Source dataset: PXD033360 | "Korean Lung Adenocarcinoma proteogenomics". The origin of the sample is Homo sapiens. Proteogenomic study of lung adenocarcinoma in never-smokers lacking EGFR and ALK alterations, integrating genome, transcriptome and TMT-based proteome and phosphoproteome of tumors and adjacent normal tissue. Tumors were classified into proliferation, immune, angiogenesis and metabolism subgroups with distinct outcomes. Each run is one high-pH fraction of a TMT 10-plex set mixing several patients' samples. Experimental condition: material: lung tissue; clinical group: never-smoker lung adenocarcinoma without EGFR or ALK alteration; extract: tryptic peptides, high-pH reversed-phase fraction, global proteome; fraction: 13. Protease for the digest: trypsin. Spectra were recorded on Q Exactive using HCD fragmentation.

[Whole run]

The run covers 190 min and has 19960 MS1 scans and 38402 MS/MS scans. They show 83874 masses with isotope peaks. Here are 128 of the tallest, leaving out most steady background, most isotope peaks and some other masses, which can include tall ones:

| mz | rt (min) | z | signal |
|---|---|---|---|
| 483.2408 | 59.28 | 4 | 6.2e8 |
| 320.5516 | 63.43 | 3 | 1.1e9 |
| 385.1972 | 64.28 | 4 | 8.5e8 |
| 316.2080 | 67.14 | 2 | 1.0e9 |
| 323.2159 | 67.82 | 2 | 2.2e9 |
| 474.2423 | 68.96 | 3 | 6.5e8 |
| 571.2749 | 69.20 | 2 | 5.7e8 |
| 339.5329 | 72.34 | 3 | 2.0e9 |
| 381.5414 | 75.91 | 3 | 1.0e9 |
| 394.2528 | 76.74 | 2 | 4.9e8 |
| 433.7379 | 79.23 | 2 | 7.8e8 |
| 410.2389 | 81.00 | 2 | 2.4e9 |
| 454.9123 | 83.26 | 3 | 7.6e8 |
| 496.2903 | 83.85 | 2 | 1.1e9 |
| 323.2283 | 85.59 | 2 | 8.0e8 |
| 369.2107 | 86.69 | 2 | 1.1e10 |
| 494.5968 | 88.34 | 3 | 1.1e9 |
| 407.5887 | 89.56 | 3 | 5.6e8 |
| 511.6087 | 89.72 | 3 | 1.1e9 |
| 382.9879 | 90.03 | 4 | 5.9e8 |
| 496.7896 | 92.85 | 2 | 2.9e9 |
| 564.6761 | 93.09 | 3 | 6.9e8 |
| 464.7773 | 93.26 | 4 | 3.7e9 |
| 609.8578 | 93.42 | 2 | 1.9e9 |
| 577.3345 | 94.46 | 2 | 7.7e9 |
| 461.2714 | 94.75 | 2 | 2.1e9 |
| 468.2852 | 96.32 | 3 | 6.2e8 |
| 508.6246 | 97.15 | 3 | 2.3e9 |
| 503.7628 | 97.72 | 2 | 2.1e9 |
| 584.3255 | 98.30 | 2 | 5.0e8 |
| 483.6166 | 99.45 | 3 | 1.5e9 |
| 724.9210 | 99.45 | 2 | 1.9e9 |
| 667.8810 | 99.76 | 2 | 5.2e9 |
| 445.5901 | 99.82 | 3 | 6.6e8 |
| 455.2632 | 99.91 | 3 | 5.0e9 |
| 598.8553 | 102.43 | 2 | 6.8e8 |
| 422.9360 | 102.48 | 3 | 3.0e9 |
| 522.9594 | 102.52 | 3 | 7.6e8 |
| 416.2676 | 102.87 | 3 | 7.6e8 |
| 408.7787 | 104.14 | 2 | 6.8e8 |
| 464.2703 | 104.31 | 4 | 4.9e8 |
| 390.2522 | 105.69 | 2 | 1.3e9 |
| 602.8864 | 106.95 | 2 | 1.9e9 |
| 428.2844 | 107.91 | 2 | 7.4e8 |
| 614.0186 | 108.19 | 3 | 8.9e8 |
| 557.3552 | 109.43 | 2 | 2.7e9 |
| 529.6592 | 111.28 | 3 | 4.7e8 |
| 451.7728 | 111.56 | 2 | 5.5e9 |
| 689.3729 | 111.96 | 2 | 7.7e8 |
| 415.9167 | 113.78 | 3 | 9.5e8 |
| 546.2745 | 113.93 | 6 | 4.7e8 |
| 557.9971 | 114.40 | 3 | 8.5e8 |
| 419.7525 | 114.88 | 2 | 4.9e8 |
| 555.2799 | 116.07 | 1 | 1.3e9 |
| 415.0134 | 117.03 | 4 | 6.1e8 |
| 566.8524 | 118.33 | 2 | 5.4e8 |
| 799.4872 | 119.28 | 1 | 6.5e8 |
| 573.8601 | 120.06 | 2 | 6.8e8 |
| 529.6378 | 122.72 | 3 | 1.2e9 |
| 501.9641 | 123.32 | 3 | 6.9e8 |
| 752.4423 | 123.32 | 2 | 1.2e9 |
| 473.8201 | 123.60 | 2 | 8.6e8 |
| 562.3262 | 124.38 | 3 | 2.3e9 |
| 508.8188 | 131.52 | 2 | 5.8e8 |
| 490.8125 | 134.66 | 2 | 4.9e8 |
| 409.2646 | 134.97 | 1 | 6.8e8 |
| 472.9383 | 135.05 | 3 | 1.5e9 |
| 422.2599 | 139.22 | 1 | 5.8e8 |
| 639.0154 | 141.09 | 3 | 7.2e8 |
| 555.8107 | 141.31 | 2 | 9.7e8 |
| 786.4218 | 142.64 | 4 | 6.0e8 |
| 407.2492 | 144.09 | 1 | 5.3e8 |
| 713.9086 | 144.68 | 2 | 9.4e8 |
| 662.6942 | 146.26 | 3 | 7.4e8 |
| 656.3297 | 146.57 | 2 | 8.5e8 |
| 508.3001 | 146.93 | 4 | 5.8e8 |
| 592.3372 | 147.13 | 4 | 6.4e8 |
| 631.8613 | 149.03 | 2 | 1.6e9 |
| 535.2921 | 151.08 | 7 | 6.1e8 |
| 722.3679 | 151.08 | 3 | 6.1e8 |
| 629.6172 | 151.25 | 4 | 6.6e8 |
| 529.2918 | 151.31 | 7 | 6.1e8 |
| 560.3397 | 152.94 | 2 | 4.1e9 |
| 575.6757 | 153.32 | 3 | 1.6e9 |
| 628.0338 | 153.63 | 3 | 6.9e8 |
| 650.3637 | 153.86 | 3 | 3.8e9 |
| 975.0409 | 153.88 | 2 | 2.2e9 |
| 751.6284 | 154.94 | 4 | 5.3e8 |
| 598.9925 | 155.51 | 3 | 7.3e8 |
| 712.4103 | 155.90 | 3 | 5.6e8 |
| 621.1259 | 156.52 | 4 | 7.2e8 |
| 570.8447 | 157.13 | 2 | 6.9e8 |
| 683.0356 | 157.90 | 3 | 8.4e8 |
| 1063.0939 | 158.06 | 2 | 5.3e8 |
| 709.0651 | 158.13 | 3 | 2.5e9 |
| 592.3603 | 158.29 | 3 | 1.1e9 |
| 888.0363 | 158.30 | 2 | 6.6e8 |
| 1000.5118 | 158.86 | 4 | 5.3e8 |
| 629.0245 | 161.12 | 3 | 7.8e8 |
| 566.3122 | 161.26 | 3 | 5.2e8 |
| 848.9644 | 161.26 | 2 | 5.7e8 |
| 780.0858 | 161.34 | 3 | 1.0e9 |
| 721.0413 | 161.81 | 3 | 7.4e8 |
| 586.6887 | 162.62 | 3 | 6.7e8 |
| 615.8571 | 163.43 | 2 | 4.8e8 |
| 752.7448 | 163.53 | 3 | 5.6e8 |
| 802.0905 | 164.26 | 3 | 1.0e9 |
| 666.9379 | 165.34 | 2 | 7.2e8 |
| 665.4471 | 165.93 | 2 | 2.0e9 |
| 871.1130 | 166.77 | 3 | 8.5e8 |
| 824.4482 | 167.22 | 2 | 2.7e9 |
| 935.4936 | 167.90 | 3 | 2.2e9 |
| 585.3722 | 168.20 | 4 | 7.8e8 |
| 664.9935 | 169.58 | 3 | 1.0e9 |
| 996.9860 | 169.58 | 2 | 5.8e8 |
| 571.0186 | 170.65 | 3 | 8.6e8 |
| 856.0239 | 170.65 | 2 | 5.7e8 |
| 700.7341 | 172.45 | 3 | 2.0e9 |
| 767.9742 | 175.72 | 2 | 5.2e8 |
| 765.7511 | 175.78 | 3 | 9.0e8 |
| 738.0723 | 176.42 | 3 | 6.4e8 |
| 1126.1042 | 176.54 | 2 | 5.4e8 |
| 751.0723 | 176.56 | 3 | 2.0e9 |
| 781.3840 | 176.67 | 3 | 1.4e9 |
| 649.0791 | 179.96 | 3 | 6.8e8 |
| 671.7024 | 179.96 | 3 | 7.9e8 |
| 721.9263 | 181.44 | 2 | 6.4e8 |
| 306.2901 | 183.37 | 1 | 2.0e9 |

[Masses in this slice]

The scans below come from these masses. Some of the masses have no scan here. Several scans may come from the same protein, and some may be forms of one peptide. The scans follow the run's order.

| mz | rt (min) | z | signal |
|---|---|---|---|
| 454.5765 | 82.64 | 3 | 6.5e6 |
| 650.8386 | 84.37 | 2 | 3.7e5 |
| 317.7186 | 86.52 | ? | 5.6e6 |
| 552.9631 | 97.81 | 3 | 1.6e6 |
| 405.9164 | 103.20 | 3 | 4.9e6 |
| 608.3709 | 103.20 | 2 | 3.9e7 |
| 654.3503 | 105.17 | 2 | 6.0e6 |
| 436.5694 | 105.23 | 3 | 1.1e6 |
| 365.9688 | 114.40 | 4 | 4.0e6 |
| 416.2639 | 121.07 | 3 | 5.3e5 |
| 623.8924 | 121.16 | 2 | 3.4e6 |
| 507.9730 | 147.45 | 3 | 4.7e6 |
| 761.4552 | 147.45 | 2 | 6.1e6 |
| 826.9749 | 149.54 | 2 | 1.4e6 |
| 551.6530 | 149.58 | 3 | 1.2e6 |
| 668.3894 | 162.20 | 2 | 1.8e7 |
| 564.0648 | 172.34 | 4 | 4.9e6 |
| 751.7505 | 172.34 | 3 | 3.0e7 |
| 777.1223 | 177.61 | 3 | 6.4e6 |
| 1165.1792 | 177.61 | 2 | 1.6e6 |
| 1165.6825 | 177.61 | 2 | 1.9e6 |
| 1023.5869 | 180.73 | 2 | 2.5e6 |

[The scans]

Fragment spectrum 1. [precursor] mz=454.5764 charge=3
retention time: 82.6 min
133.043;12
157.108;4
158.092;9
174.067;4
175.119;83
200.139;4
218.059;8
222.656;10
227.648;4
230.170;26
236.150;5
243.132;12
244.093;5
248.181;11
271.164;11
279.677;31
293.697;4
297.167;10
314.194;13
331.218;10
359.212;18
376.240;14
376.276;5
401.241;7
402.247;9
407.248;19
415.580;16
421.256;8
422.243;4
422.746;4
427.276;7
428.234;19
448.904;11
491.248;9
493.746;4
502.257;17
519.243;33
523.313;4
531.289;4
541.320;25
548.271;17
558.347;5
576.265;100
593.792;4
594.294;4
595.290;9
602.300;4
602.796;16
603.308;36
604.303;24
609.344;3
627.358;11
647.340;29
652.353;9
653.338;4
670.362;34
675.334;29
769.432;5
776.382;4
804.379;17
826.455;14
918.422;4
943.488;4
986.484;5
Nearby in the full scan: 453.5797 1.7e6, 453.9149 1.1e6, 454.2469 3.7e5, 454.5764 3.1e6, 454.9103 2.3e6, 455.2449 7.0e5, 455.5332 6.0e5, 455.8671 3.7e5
Suggested sequence: (+229.16)-EC(+57.02)GVENIRR
Certainty: 0.99
What each peak is: 576.265: b3 | 175.119: y1 | 670.362: y5-NH3 | 519.243: b2 | 279.677: y4^2 | 675.334: b4 | 647.340: a4 | 230.170: whole tag | 541.320: y4-NH3 | 359.212: b1 | 548.271: a3 | 804.379: b5 | 502.257: y8^2 | 826.455: y7-NH3 | 314.194: y2-NH3 | 133.043: C(cam) immonium | 271.164: y4-NH3^2 | 448.904: precursor-NH3^3 | 331.218: y2 | 222.656: y3^2 | 491.248: a2 | 158.092: y1-NH3 | 218.059: internal-C(+57.02)G | 427.276: y3-NH3 | 986.484: y8-NH3 | 769.432: y6-NH3 | 244.093: internal-EN | 558.347: y4 | 157.108: y1-H2O | 422.746: y7^2 isotope | 422.243: y7^2 | 493.746: y8-NH3^2 | 918.422: b6 | 776.382: a5

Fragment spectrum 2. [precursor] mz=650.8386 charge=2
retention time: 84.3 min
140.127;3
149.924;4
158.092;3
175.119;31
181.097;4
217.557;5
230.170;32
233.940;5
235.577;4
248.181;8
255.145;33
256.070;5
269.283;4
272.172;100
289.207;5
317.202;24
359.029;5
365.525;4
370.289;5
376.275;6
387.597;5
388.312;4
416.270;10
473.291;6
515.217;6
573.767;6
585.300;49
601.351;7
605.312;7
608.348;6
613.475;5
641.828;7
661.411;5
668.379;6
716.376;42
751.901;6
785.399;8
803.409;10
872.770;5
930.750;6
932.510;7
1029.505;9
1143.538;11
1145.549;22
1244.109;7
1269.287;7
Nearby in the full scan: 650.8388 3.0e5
Suggested sequence: (+229.16)-SVGQDSPEPR
Certainty: 0.99
What each peak is: 272.172: y2 | 585.300: y5 | 716.376: b5 | 255.145: y2-NH3 | 230.170: whole tag | 175.119: y1 | 317.202: b1 | 416.270: b2 | 803.409: b6 | 1029.505: b8 | 785.399: b6-H2O | 601.351: b4 | 641.828: precursor-H2O^2 | 473.291: b3 | 289.207: a1 | 158.092: y1-NH3

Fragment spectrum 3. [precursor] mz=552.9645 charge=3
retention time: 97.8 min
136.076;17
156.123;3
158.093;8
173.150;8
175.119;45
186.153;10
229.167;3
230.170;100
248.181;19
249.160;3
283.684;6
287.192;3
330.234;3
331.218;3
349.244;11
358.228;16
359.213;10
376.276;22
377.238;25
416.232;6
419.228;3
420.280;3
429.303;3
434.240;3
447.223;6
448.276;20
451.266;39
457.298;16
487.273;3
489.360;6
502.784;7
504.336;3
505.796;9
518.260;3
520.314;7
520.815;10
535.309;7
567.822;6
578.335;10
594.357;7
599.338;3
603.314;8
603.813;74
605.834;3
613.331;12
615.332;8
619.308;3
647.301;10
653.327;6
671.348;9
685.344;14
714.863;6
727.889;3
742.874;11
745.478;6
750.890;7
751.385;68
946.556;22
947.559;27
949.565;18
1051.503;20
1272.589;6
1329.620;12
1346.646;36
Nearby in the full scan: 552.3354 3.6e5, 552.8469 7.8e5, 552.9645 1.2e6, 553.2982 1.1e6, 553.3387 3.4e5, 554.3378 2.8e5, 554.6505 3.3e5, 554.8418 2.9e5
Suggested sequence: (+229.16)-GC(+57.02)AEK(+229.16)SDYIR
Certainty: 0.99
What each peak is: 230.170: whole tag | 603.813: b7^2 | 175.119: y1 | 451.266: y3 | 136.076: Y immonium | 685.344: b8^2 | 647.301: b4 | 505.796: y6^2 | 158.093: y1-NH3 | 502.784: b5^2 | 447.223: b2 | 653.327: y5 | 518.260: b3 | 434.240: y3-NH3 | 419.228: a2 | 619.308: a4 | 287.192: b1 | 605.834: y8^2

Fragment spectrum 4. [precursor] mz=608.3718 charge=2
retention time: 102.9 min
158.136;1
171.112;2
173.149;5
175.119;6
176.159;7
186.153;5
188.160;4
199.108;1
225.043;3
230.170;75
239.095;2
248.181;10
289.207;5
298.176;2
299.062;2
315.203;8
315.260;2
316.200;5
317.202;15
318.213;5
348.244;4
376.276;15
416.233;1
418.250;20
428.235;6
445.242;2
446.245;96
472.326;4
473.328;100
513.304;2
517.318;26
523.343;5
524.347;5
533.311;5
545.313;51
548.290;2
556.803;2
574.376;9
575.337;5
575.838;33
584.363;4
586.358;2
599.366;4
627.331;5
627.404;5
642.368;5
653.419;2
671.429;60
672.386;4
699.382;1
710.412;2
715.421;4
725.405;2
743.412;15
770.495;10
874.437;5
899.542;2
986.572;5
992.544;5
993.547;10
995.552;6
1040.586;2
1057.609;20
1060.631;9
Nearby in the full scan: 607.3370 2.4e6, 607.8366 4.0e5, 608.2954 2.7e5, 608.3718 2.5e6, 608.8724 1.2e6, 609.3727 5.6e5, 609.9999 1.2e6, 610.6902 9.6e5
Suggested sequence: (+229.16)-SEVPTPK(+229.16)
Certainty: 0.99
What each peak is: 473.328: y2 | 446.245: b2 | 230.170: whole tag | 671.429: y4 | 545.313: b3 | 517.318: a3 | 418.250: a2 | 376.276: y1 | 743.412: b5 | 317.202: b1 | 770.495: y5 | 574.376: y3 | 428.235: b2-H2O | 289.207: a1 | 642.368: b4 | 715.421: a5 | 599.366: precursor-H2O^2 | 653.419: y4-H2O | 171.112: internal-PT-CO | 725.405: b5-H2O | 899.542: y6 | 298.176: internal-VPT | 199.108: internal-PT

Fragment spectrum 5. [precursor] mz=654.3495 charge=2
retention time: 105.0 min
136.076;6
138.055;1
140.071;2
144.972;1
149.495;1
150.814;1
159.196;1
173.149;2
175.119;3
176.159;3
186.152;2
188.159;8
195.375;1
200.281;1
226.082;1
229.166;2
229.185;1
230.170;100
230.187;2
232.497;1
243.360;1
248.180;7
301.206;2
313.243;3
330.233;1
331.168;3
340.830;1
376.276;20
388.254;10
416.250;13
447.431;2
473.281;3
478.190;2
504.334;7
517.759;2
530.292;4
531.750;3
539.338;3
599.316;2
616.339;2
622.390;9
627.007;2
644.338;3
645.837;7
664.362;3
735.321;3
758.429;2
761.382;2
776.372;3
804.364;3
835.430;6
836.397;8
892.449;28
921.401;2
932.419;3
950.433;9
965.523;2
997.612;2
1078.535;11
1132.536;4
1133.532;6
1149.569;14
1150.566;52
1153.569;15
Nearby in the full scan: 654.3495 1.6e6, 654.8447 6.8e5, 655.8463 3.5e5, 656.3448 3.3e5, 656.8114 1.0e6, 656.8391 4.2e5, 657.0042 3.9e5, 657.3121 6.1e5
Suggested sequence: (+229.16)-WGGNC(+57.02)QK(+229.16)
Certainty: 0.99
What each peak is: 230.170: whole tag | 892.449: y6 | 376.276: y1 | 416.250: b1 | 388.254: a1 | 645.837: precursor-NH3^2 | 504.334: y2 | 835.430: y5 | 530.292: b3 | 664.362: y3 | 804.364: b5 | 644.338: b4 | 932.419: b6 | 776.372: a5 | 616.339: a4 | 761.382: y4-NH3

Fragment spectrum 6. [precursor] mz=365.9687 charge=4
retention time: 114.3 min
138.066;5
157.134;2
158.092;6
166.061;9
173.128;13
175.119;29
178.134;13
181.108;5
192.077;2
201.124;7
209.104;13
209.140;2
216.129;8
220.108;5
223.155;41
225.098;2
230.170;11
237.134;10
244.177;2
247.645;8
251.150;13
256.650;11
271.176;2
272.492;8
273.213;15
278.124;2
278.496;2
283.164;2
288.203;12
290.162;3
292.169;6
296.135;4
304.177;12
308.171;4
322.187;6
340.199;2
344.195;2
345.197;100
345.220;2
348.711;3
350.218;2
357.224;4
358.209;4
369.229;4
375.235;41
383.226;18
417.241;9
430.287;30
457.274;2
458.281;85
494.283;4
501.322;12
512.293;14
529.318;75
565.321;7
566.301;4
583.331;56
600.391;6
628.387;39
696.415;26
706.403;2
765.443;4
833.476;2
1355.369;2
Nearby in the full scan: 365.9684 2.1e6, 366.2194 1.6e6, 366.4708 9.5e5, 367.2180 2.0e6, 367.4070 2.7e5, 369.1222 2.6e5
Suggested sequence: (+229.16)-DLAVHIAHSLR
Certainty: 0.99
What each peak is: 345.197: b1 | 458.281: b2 | 529.318: b3 | 583.331: y5 | 375.235: y3 | 223.155: internal-HI-CO | 628.387: b4 | 430.287: a2 | 175.119: y1 | 696.415: y6 | 383.226: b5^2 | 512.293: y4 | 251.150: internal-HI | 173.128: internal-SL-CO | 209.104: internal-AH | 288.203: y2 | 501.322: a3 | 256.650: y4^2 | 230.170: whole tag | 237.134: internal-VH | 417.241: y7^2 | 247.645: y4-H2O^2 | 565.321: y5-H2O | 201.124: internal-SL | 322.187: internal-HIA | 292.169: y5^2 | 158.092: y1-NH3 | 600.391: a4 | 181.108: internal-AH-CO | 308.171: internal-AVH | 357.224: y3-H2O | 494.283: y4-H2O | 765.443: b5 | 296.135: internal-AHS | 566.301: y5-NH3 | 358.209: y3-NH3 | 348.711: y6^2 | 283.164: y5-H2O^2 | 271.176: y2-NH3 | 209.140: internal-VH-CO | 278.496: y7^3 | 350.218: internal-VHI | 833.476: y7 | 225.098: internal-HS | 278.124: internal-AHS-H2O | 340.199: y6-NH3^2

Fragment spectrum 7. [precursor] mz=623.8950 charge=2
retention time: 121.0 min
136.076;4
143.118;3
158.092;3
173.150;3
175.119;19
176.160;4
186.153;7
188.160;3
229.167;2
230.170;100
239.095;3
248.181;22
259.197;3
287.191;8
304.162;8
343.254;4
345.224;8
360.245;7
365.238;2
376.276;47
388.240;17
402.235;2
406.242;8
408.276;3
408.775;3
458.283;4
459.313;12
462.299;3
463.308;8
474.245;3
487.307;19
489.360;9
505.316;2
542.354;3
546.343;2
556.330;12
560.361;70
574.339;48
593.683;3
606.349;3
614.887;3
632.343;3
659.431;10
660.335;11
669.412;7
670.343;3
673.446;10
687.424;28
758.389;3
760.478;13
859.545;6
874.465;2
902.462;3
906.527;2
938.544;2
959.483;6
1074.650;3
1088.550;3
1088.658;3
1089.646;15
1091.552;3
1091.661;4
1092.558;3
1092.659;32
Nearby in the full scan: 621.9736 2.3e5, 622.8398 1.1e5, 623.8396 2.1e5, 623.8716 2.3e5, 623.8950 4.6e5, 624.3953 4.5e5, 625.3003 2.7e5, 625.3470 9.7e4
Suggested sequence: (+229.16)-GTVSLPSK(+229.16)
Certainty: 0.99
What each peak is: 230.170: whole tag | 560.361: y3 | 574.339: b4 | 376.276: y1 | 687.424: b5 | 487.307: b3 | 388.240: b2 | 760.478: y5 | 556.330: b4-H2O | 459.313: a3 | 673.446: y4 | 659.431: a5 | 287.191: b1 | 463.308: y2 | 360.245: a2 | 669.412: b5-H2O | 859.545: y6 | 614.887: precursor-H2O^2 | 259.197: a1 | 542.354: y3-H2O | 546.343: a4

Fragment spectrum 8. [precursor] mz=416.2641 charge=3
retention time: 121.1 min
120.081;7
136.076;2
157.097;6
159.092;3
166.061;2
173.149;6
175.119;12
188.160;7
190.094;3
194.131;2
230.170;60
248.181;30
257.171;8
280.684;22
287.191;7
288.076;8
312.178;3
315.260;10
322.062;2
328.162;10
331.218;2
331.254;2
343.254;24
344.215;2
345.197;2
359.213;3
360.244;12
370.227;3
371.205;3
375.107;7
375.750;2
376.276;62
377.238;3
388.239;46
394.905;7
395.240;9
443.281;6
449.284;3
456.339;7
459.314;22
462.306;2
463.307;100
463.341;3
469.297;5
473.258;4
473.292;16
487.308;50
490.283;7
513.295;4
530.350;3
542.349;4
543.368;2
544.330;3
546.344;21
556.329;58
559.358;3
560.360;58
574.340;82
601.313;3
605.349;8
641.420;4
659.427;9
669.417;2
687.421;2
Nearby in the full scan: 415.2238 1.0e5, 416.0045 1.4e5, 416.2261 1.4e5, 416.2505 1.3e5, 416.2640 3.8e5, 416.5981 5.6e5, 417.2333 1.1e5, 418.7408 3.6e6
Same neutral mass as scan 7, in a different charge state and at about the same time. Recurring here: scan 7's b1, b2, b3, b4, b5, y1, y2 and y3.
Suggested sequence: (+229.16)-GTVSLPSK(+229.16)
Certainty: 0.99
What each peak is: 463.307: y2 | 574.340: b4 | 376.276: y1 | 230.170: whole tag | 556.329: b4-H2O | 560.360: y3 | 487.308: b3 | 388.239: b2 | 280.684: y3^2 | 459.314: a3 | 546.344: a4 | 360.244: a2 | 659.427: a5 | 287.191: b1 | 469.297: b3-H2O | 542.349: y3-H2O | 370.227: b2-H2O | 687.421: b5 | 669.417: b5-H2O

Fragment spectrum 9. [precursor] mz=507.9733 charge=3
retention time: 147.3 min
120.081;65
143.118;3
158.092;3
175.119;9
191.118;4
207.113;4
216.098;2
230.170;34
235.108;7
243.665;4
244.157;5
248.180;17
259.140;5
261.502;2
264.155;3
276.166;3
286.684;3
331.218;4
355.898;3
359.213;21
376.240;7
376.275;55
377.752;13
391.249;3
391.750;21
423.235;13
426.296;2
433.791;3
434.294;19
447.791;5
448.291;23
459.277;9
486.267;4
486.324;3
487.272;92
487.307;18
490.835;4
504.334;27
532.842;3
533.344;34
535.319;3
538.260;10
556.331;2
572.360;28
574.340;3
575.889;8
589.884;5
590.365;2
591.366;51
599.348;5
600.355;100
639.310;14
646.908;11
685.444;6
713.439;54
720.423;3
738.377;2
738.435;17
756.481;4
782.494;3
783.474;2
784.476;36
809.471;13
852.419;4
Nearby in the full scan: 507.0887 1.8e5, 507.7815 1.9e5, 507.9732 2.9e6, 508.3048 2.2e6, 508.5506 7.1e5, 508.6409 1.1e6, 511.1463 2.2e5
Suggested sequence: (+229.16)-EQILAFSQK(+229.16)
Certainty: 0.99
What each peak is: 600.355: b3 | 487.272: b2 | 120.081: F immonium | 376.275: y1 | 713.439: b4 | 591.366: y3 | 784.476: b5 | 230.170: whole tag | 572.360: a3 | 504.334: y2 | 359.213: b1 | 487.307: y2-NH3 | 738.435: y4 | 809.471: y5 | 459.277: a2 | 235.108: internal-FS | 685.444: a4 | 244.157: y2-NH3^2 | 756.481: a5 | 207.113: internal-FS-CO | 331.218: a1 | 486.324: y2-H2O | 574.340: y3-NH3 | 720.423: y4-H2O | 216.098: internal-SQ

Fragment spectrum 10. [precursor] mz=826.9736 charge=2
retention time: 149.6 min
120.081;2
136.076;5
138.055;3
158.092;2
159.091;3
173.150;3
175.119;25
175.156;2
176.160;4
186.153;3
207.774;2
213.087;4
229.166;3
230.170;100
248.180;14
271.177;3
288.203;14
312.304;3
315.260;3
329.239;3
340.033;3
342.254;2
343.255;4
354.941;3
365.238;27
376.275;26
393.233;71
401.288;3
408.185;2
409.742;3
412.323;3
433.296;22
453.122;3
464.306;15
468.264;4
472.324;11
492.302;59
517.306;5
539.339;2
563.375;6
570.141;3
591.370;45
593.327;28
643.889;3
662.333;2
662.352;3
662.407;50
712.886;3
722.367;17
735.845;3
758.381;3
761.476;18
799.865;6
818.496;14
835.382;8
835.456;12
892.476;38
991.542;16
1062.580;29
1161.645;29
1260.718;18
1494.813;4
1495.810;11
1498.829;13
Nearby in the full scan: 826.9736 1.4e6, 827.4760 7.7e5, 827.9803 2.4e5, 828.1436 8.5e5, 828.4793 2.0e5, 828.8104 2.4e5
Suggested sequence: (+229.16)-YVVAVGLEC(+57.02)GK(+229.16)
Certainty: 0.99
What each peak is: 230.170: whole tag | 393.233: b1 | 492.302: b2 | 662.407: b4 | 591.370: b3 | 892.476: y6 | 1062.580: y8 | 1161.645: y9 | 593.327: y3 | 365.238: a1 | 376.275: y1 | 433.296: y2 | 761.476: b5 | 1260.718: y10 | 722.367: y4 | 991.542: y7 | 464.306: a2 | 818.496: b6 | 835.456: y5 | 563.375: a3 | 136.076: Y immonium

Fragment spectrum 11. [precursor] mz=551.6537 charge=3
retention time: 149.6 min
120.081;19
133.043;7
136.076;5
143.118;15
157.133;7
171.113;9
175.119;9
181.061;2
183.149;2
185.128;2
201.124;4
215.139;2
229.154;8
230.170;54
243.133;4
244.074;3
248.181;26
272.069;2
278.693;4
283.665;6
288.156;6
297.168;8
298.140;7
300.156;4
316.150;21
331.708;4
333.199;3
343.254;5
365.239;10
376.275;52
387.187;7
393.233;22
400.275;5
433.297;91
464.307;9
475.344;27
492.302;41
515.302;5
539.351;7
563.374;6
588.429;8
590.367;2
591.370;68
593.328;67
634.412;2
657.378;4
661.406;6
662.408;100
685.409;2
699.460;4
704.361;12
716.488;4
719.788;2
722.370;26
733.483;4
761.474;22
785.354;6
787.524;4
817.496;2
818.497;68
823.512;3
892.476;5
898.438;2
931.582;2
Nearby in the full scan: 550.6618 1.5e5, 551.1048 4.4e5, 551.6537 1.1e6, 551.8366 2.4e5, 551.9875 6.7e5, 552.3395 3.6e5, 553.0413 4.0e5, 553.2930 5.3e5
Same neutral mass as scan 10, in a different charge state and at about the same time. The peaks in common include that scan's b4, b5, b6, y1, y2, y3, y4 and y6.
Suggested sequence: (+229.16)-YVVAVGLEC(+57.02)GK(+229.16)
Certainty: 0.99
What each peak is: 662.408: b4 | 433.297: y2 | 591.370: b3 | 818.497: b6 | 593.328: y3 | 230.170: whole tag | 376.275: y1 | 492.302: b2 | 722.370: y4 | 393.233: b1 | 761.474: b5 | 143.118: internal-VA-CO | 704.361: y4-H2O | 365.239: a1 | 171.113: internal-VA | 464.307: a2 | 297.168: y3^2 | 133.043: C(cam) immonium | 563.374: a3 | 136.076: Y immonium | 892.476: y6 | 243.133: internal-LE | 733.483: a5 | 300.156: internal-GLE | 634.412: a4 | 215.139: internal-LE-CO | 931.582: b7

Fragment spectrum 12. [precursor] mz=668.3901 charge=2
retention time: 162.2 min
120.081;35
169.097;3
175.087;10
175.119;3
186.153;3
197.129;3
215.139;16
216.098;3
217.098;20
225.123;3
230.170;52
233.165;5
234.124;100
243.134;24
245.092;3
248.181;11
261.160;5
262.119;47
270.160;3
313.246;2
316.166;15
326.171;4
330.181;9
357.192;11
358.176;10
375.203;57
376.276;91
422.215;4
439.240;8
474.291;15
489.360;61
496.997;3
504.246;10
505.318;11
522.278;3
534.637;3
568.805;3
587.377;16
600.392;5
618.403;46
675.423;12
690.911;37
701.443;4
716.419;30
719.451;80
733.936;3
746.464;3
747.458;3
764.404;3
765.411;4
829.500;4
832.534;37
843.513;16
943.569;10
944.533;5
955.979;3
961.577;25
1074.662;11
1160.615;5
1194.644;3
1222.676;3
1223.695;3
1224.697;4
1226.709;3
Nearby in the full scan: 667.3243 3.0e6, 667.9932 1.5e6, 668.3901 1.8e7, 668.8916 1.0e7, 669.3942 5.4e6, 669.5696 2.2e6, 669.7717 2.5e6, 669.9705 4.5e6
Suggested sequence: NFLELTELK(+229.16)
Certainty: 0.99
What each peak is: 234.124: a2 | 376.276: y1 | 719.451: y4 | 489.360: y2 | 375.203: b3 | 230.170: whole tag | 262.119: b2 | 618.403: y3 | 832.534: y5 | 120.081: F immonium | 961.577: y6 | 243.134: internal-LE | 215.139: internal-LT | 357.192: b3-H2O | 1074.662: y7 | 358.176: b3-NH3 | 504.246: b4 | 943.569: y6-H2O | 600.392: y3-H2O | 261.160: internal-FL | 233.165: internal-FL-CO | 701.443: y4-H2O | 245.092: b2-NH3 | 197.129: internal-LT-H2O | 225.123: internal-LE-H2O

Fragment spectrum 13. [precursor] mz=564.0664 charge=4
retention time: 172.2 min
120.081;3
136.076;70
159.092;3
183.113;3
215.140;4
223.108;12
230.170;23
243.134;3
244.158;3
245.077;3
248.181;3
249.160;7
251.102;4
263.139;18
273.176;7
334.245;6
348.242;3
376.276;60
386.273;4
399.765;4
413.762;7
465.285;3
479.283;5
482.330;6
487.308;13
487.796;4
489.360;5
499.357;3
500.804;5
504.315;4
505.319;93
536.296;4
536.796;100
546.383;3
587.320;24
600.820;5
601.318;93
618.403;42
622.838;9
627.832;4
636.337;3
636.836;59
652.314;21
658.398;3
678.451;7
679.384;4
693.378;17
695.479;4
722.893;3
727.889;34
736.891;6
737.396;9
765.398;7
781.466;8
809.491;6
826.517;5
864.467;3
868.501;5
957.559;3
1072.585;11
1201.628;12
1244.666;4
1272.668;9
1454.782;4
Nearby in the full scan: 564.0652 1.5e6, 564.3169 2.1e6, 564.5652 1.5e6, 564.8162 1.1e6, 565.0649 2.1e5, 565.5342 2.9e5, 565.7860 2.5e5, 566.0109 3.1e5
Suggested sequence: (+229.16)-RLPVMMDEALSYLEK(+229.16)
Certainty: 0.99
What each peak is: 536.796: b7^2 | 601.318: b8^2 | 505.319: y2 | 136.076: Y immonium | 376.276: y1 | 636.836: b9^2 | 618.403: y3 | 727.889: b11-H2O^2 | 230.170: whole tag | 693.378: b10^2 | 487.308: y2-H2O | 223.108: internal-SY-CO | 1201.628: b8 | 1072.585: b7 | 737.396: b11^2 isotope | 1272.668: b9 | 781.466: y4 | 678.451: b4-NH3 | 413.762: b5^2 | 809.491: b5-NH3 | 736.891: b11^2 | 482.330: b2-NH3 | 479.283: b6^2 | 868.501: y5 | 826.517: b5 | 1244.666: a9 | 251.102: internal-SY | 386.273: b1 | 215.140: internal-LE-CO | 1454.782: b11-H2O | 695.479: b4 | 627.832: b9-H2O^2 | 243.134: internal-LE | 245.077: internal-DE | 499.357: b2 | 348.242: b4^2 | 957.559: b6 | 244.158: y2-H2O^2

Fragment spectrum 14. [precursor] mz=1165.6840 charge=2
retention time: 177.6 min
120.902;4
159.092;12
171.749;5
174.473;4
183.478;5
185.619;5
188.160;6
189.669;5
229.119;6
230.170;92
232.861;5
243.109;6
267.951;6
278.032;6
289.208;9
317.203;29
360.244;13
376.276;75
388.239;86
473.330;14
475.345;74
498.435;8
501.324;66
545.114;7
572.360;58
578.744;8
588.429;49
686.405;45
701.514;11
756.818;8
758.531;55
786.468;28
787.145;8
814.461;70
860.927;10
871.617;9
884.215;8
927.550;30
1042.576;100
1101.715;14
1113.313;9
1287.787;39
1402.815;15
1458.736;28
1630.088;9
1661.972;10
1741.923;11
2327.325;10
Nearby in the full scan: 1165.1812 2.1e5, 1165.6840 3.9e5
Suggested sequence: (+229.16)-SALANQIDWTEIGLIVK(+229.16) at M+1
Certainty: 0.99
What each peak is: 1042.576: b8 | 230.170: whole tag | 388.239: b2 | 376.276: y1 | 475.345: y2 | 814.461: b6 | 501.324: b3 | 572.360: b4 | 758.531: y5 | 588.429: y3 | 686.405: b5 | 1287.787: y9 | 927.550: b7 | 317.203: b1 | 786.468: a6 | 1458.736: b11 | 1402.815: y10 | 1101.715: y8 | 473.330: a3 | 360.244: a2 | 159.092: W immonium | 701.514: y4 | 1741.923: b14 | 871.617: y6 | 289.208: a1 | 243.109: internal-NQ | 229.119: internal-ID

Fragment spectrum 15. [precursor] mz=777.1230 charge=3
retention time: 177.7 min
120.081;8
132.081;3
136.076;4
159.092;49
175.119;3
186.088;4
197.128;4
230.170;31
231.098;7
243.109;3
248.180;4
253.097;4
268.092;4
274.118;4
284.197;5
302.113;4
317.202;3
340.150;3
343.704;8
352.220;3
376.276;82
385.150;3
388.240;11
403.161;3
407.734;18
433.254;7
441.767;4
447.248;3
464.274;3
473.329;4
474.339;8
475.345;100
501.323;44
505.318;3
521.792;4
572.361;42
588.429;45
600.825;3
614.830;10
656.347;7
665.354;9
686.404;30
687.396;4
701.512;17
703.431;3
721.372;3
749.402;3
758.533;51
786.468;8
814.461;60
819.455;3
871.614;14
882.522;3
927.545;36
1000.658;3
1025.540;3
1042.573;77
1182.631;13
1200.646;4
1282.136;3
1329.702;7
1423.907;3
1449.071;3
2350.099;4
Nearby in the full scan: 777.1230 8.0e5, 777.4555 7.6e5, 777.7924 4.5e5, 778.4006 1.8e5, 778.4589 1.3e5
Suggested sequence: (+229.16)-SALANQIDWTEIGLIVK(+229.16)
Certainty: 0.99
What each peak is: 475.345: y2 | 376.276: y1 | 1042.573: b8 | 814.461: b6 | 758.533: y5 | 159.092: W immonium | 588.429: y3 | 501.323: b3 | 572.361: b4 | 927.545: b7 | 230.170: whole tag | 686.404: b5 | 701.512: y4 | 871.614: y6 | 388.240: b2 | 786.468: a6 | 1329.702: b10 | 231.098: internal-TE | 284.197: internal-IGL | 302.113: internal-DW | 274.118: internal-DW-CO | 186.088: internal-AN | 473.329: a3 | 1025.540: b8-NH3 | 317.202: b1 | 385.150: internal-DWT-H2O | 1000.658: y7 | 403.161: internal-DWT | 243.109: internal-NQ

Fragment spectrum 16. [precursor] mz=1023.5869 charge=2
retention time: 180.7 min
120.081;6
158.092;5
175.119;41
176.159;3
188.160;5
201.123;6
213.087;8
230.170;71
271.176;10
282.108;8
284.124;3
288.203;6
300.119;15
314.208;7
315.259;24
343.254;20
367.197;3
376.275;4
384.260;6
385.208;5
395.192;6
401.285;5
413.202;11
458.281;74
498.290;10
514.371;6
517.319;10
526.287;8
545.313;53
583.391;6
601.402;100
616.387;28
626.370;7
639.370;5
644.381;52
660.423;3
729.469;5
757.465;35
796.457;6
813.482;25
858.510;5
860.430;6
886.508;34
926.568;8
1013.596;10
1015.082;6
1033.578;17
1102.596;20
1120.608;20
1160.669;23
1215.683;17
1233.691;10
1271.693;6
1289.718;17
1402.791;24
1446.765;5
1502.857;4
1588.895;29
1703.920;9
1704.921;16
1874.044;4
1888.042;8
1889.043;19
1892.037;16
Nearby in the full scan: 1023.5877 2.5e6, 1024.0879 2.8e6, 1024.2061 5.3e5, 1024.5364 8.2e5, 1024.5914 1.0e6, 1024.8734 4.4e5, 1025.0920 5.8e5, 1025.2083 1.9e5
Suggested sequence: (+229.16)-LDSVIEFSIPDSLLIR
Certainty: 0.99
What each peak is: 601.402: y5 | 458.281: b2 | 230.170: whole tag | 545.313: b3 | 644.381: b4 | 175.119: y1 | 757.465: b5 | 886.508: b6 | 1588.895: y14 | 616.387: a4 | 813.482: y7 | 315.259: a1 | 1402.791: y12 | 1160.669: y10 | 343.254: b1 | 1102.596: b8-H2O | 1120.608: b8 | 1033.578: b7 | 1215.683: b9-H2O | 1289.718: y11 | 1704.921: y15 isotope | 300.119: internal-PDS | 413.202: internal-SIPD | 1013.596: y9 | 271.176: y2-NH3 | 1233.691: b9 | 517.319: a3 | 1703.920: y15 | 926.568: y8 | 526.287: internal-PDSLL | 282.108: internal-PDS-H2O | 213.087: internal-PD | 626.370: b4-H2O | 314.208: internal-SLL | 384.260: y3-NH3 | 1271.693: y11-H2O | 201.123: internal-SI | 796.457: y7-NH3 | 583.391: y5-H2O | 120.081: F immonium | 514.371: y4 | 288.203: y2 | 1015.082: precursor-NH3^2 | 639.370: internal-PDSLLI | 158.092: y1-NH3 | 729.469: a5 | 858.510: a6 | 401.285: y3

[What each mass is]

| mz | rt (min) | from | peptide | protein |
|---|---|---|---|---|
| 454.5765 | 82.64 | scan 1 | (+229.16)-EC(+57.02)GVENIRR | FECH |
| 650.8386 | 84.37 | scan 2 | (+229.16)-SVGQDSPEPR | PLXDC2 |
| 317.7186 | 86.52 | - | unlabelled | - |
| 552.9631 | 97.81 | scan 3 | (+229.16)-GC(+57.02)AEK(+229.16)SDYIR | MANF |
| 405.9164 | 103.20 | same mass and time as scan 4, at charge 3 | (+229.16)-SEVPTPK(+229.16) | HMGA1 |
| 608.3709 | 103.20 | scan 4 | (+229.16)-SEVPTPK(+229.16) | HMGA1 |
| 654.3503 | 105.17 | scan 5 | (+229.16)-WGGNC(+57.02)QK(+229.16) | CA4 |
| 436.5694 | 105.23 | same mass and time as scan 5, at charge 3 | (+229.16)-WGGNC(+57.02)QK(+229.16) | CA4 |
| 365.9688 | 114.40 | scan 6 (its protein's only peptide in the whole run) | (+229.16)-DLAVHIAHSLR | AARSD1 (rests on one peptide) |
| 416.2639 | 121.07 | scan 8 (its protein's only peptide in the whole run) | (+229.16)-GTVSLPSK(+229.16) | COX15 (rests on one peptide) |
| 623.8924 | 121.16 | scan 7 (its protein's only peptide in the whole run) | (+229.16)-GTVSLPSK(+229.16) | COX15 (rests on one peptide) |
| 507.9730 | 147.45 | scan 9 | (+229.16)-EQILAFSQK(+229.16) | CA4 |
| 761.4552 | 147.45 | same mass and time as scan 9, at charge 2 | (+229.16)-EQILAFSQK(+229.16) | CA4 |
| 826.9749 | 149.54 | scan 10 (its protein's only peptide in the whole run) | (+229.16)-YVVAVGLEC(+57.02)GK(+229.16) | ELP2 (rests on one peptide) |
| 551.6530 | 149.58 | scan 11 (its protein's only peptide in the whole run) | (+229.16)-YVVAVGLEC(+57.02)GK(+229.16) | ELP2 (rests on one peptide) |
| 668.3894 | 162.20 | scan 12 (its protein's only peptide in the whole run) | NFLELTELK(+229.16) | ATP6V0A1 (rests on one peptide) |
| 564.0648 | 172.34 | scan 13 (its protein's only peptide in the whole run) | (+229.16)-RLPVMMDEALSYLEK(+229.16) | ALG5 (rests on one peptide) |
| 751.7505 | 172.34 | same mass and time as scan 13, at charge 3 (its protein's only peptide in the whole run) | (+229.16)-RLPVMMDEALSYLEK(+229.16) | ALG5 (rests on one peptide) |
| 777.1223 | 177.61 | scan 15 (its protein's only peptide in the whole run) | (+229.16)-SALANQIDWTEIGLIVK(+229.16) | NEMF (rests on one peptide) |
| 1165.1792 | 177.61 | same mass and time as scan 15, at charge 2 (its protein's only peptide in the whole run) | (+229.16)-SALANQIDWTEIGLIVK(+229.16) | NEMF (rests on one peptide) |
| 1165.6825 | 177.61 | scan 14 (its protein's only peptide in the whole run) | (+229.16)-SALANQIDWTEIGLIVK(+229.16) at M+1 | NEMF (rests on one peptide) |
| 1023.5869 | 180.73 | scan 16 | (+229.16)-LDSVIEFSIPDSLLIR | AK2 |

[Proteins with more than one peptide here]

- Scans 5 and 9: 2 peptides of Carbonic anhydrase 4 (CA4, P22748). These scans cover residues 42-48 and 247-255 of its 312 residues.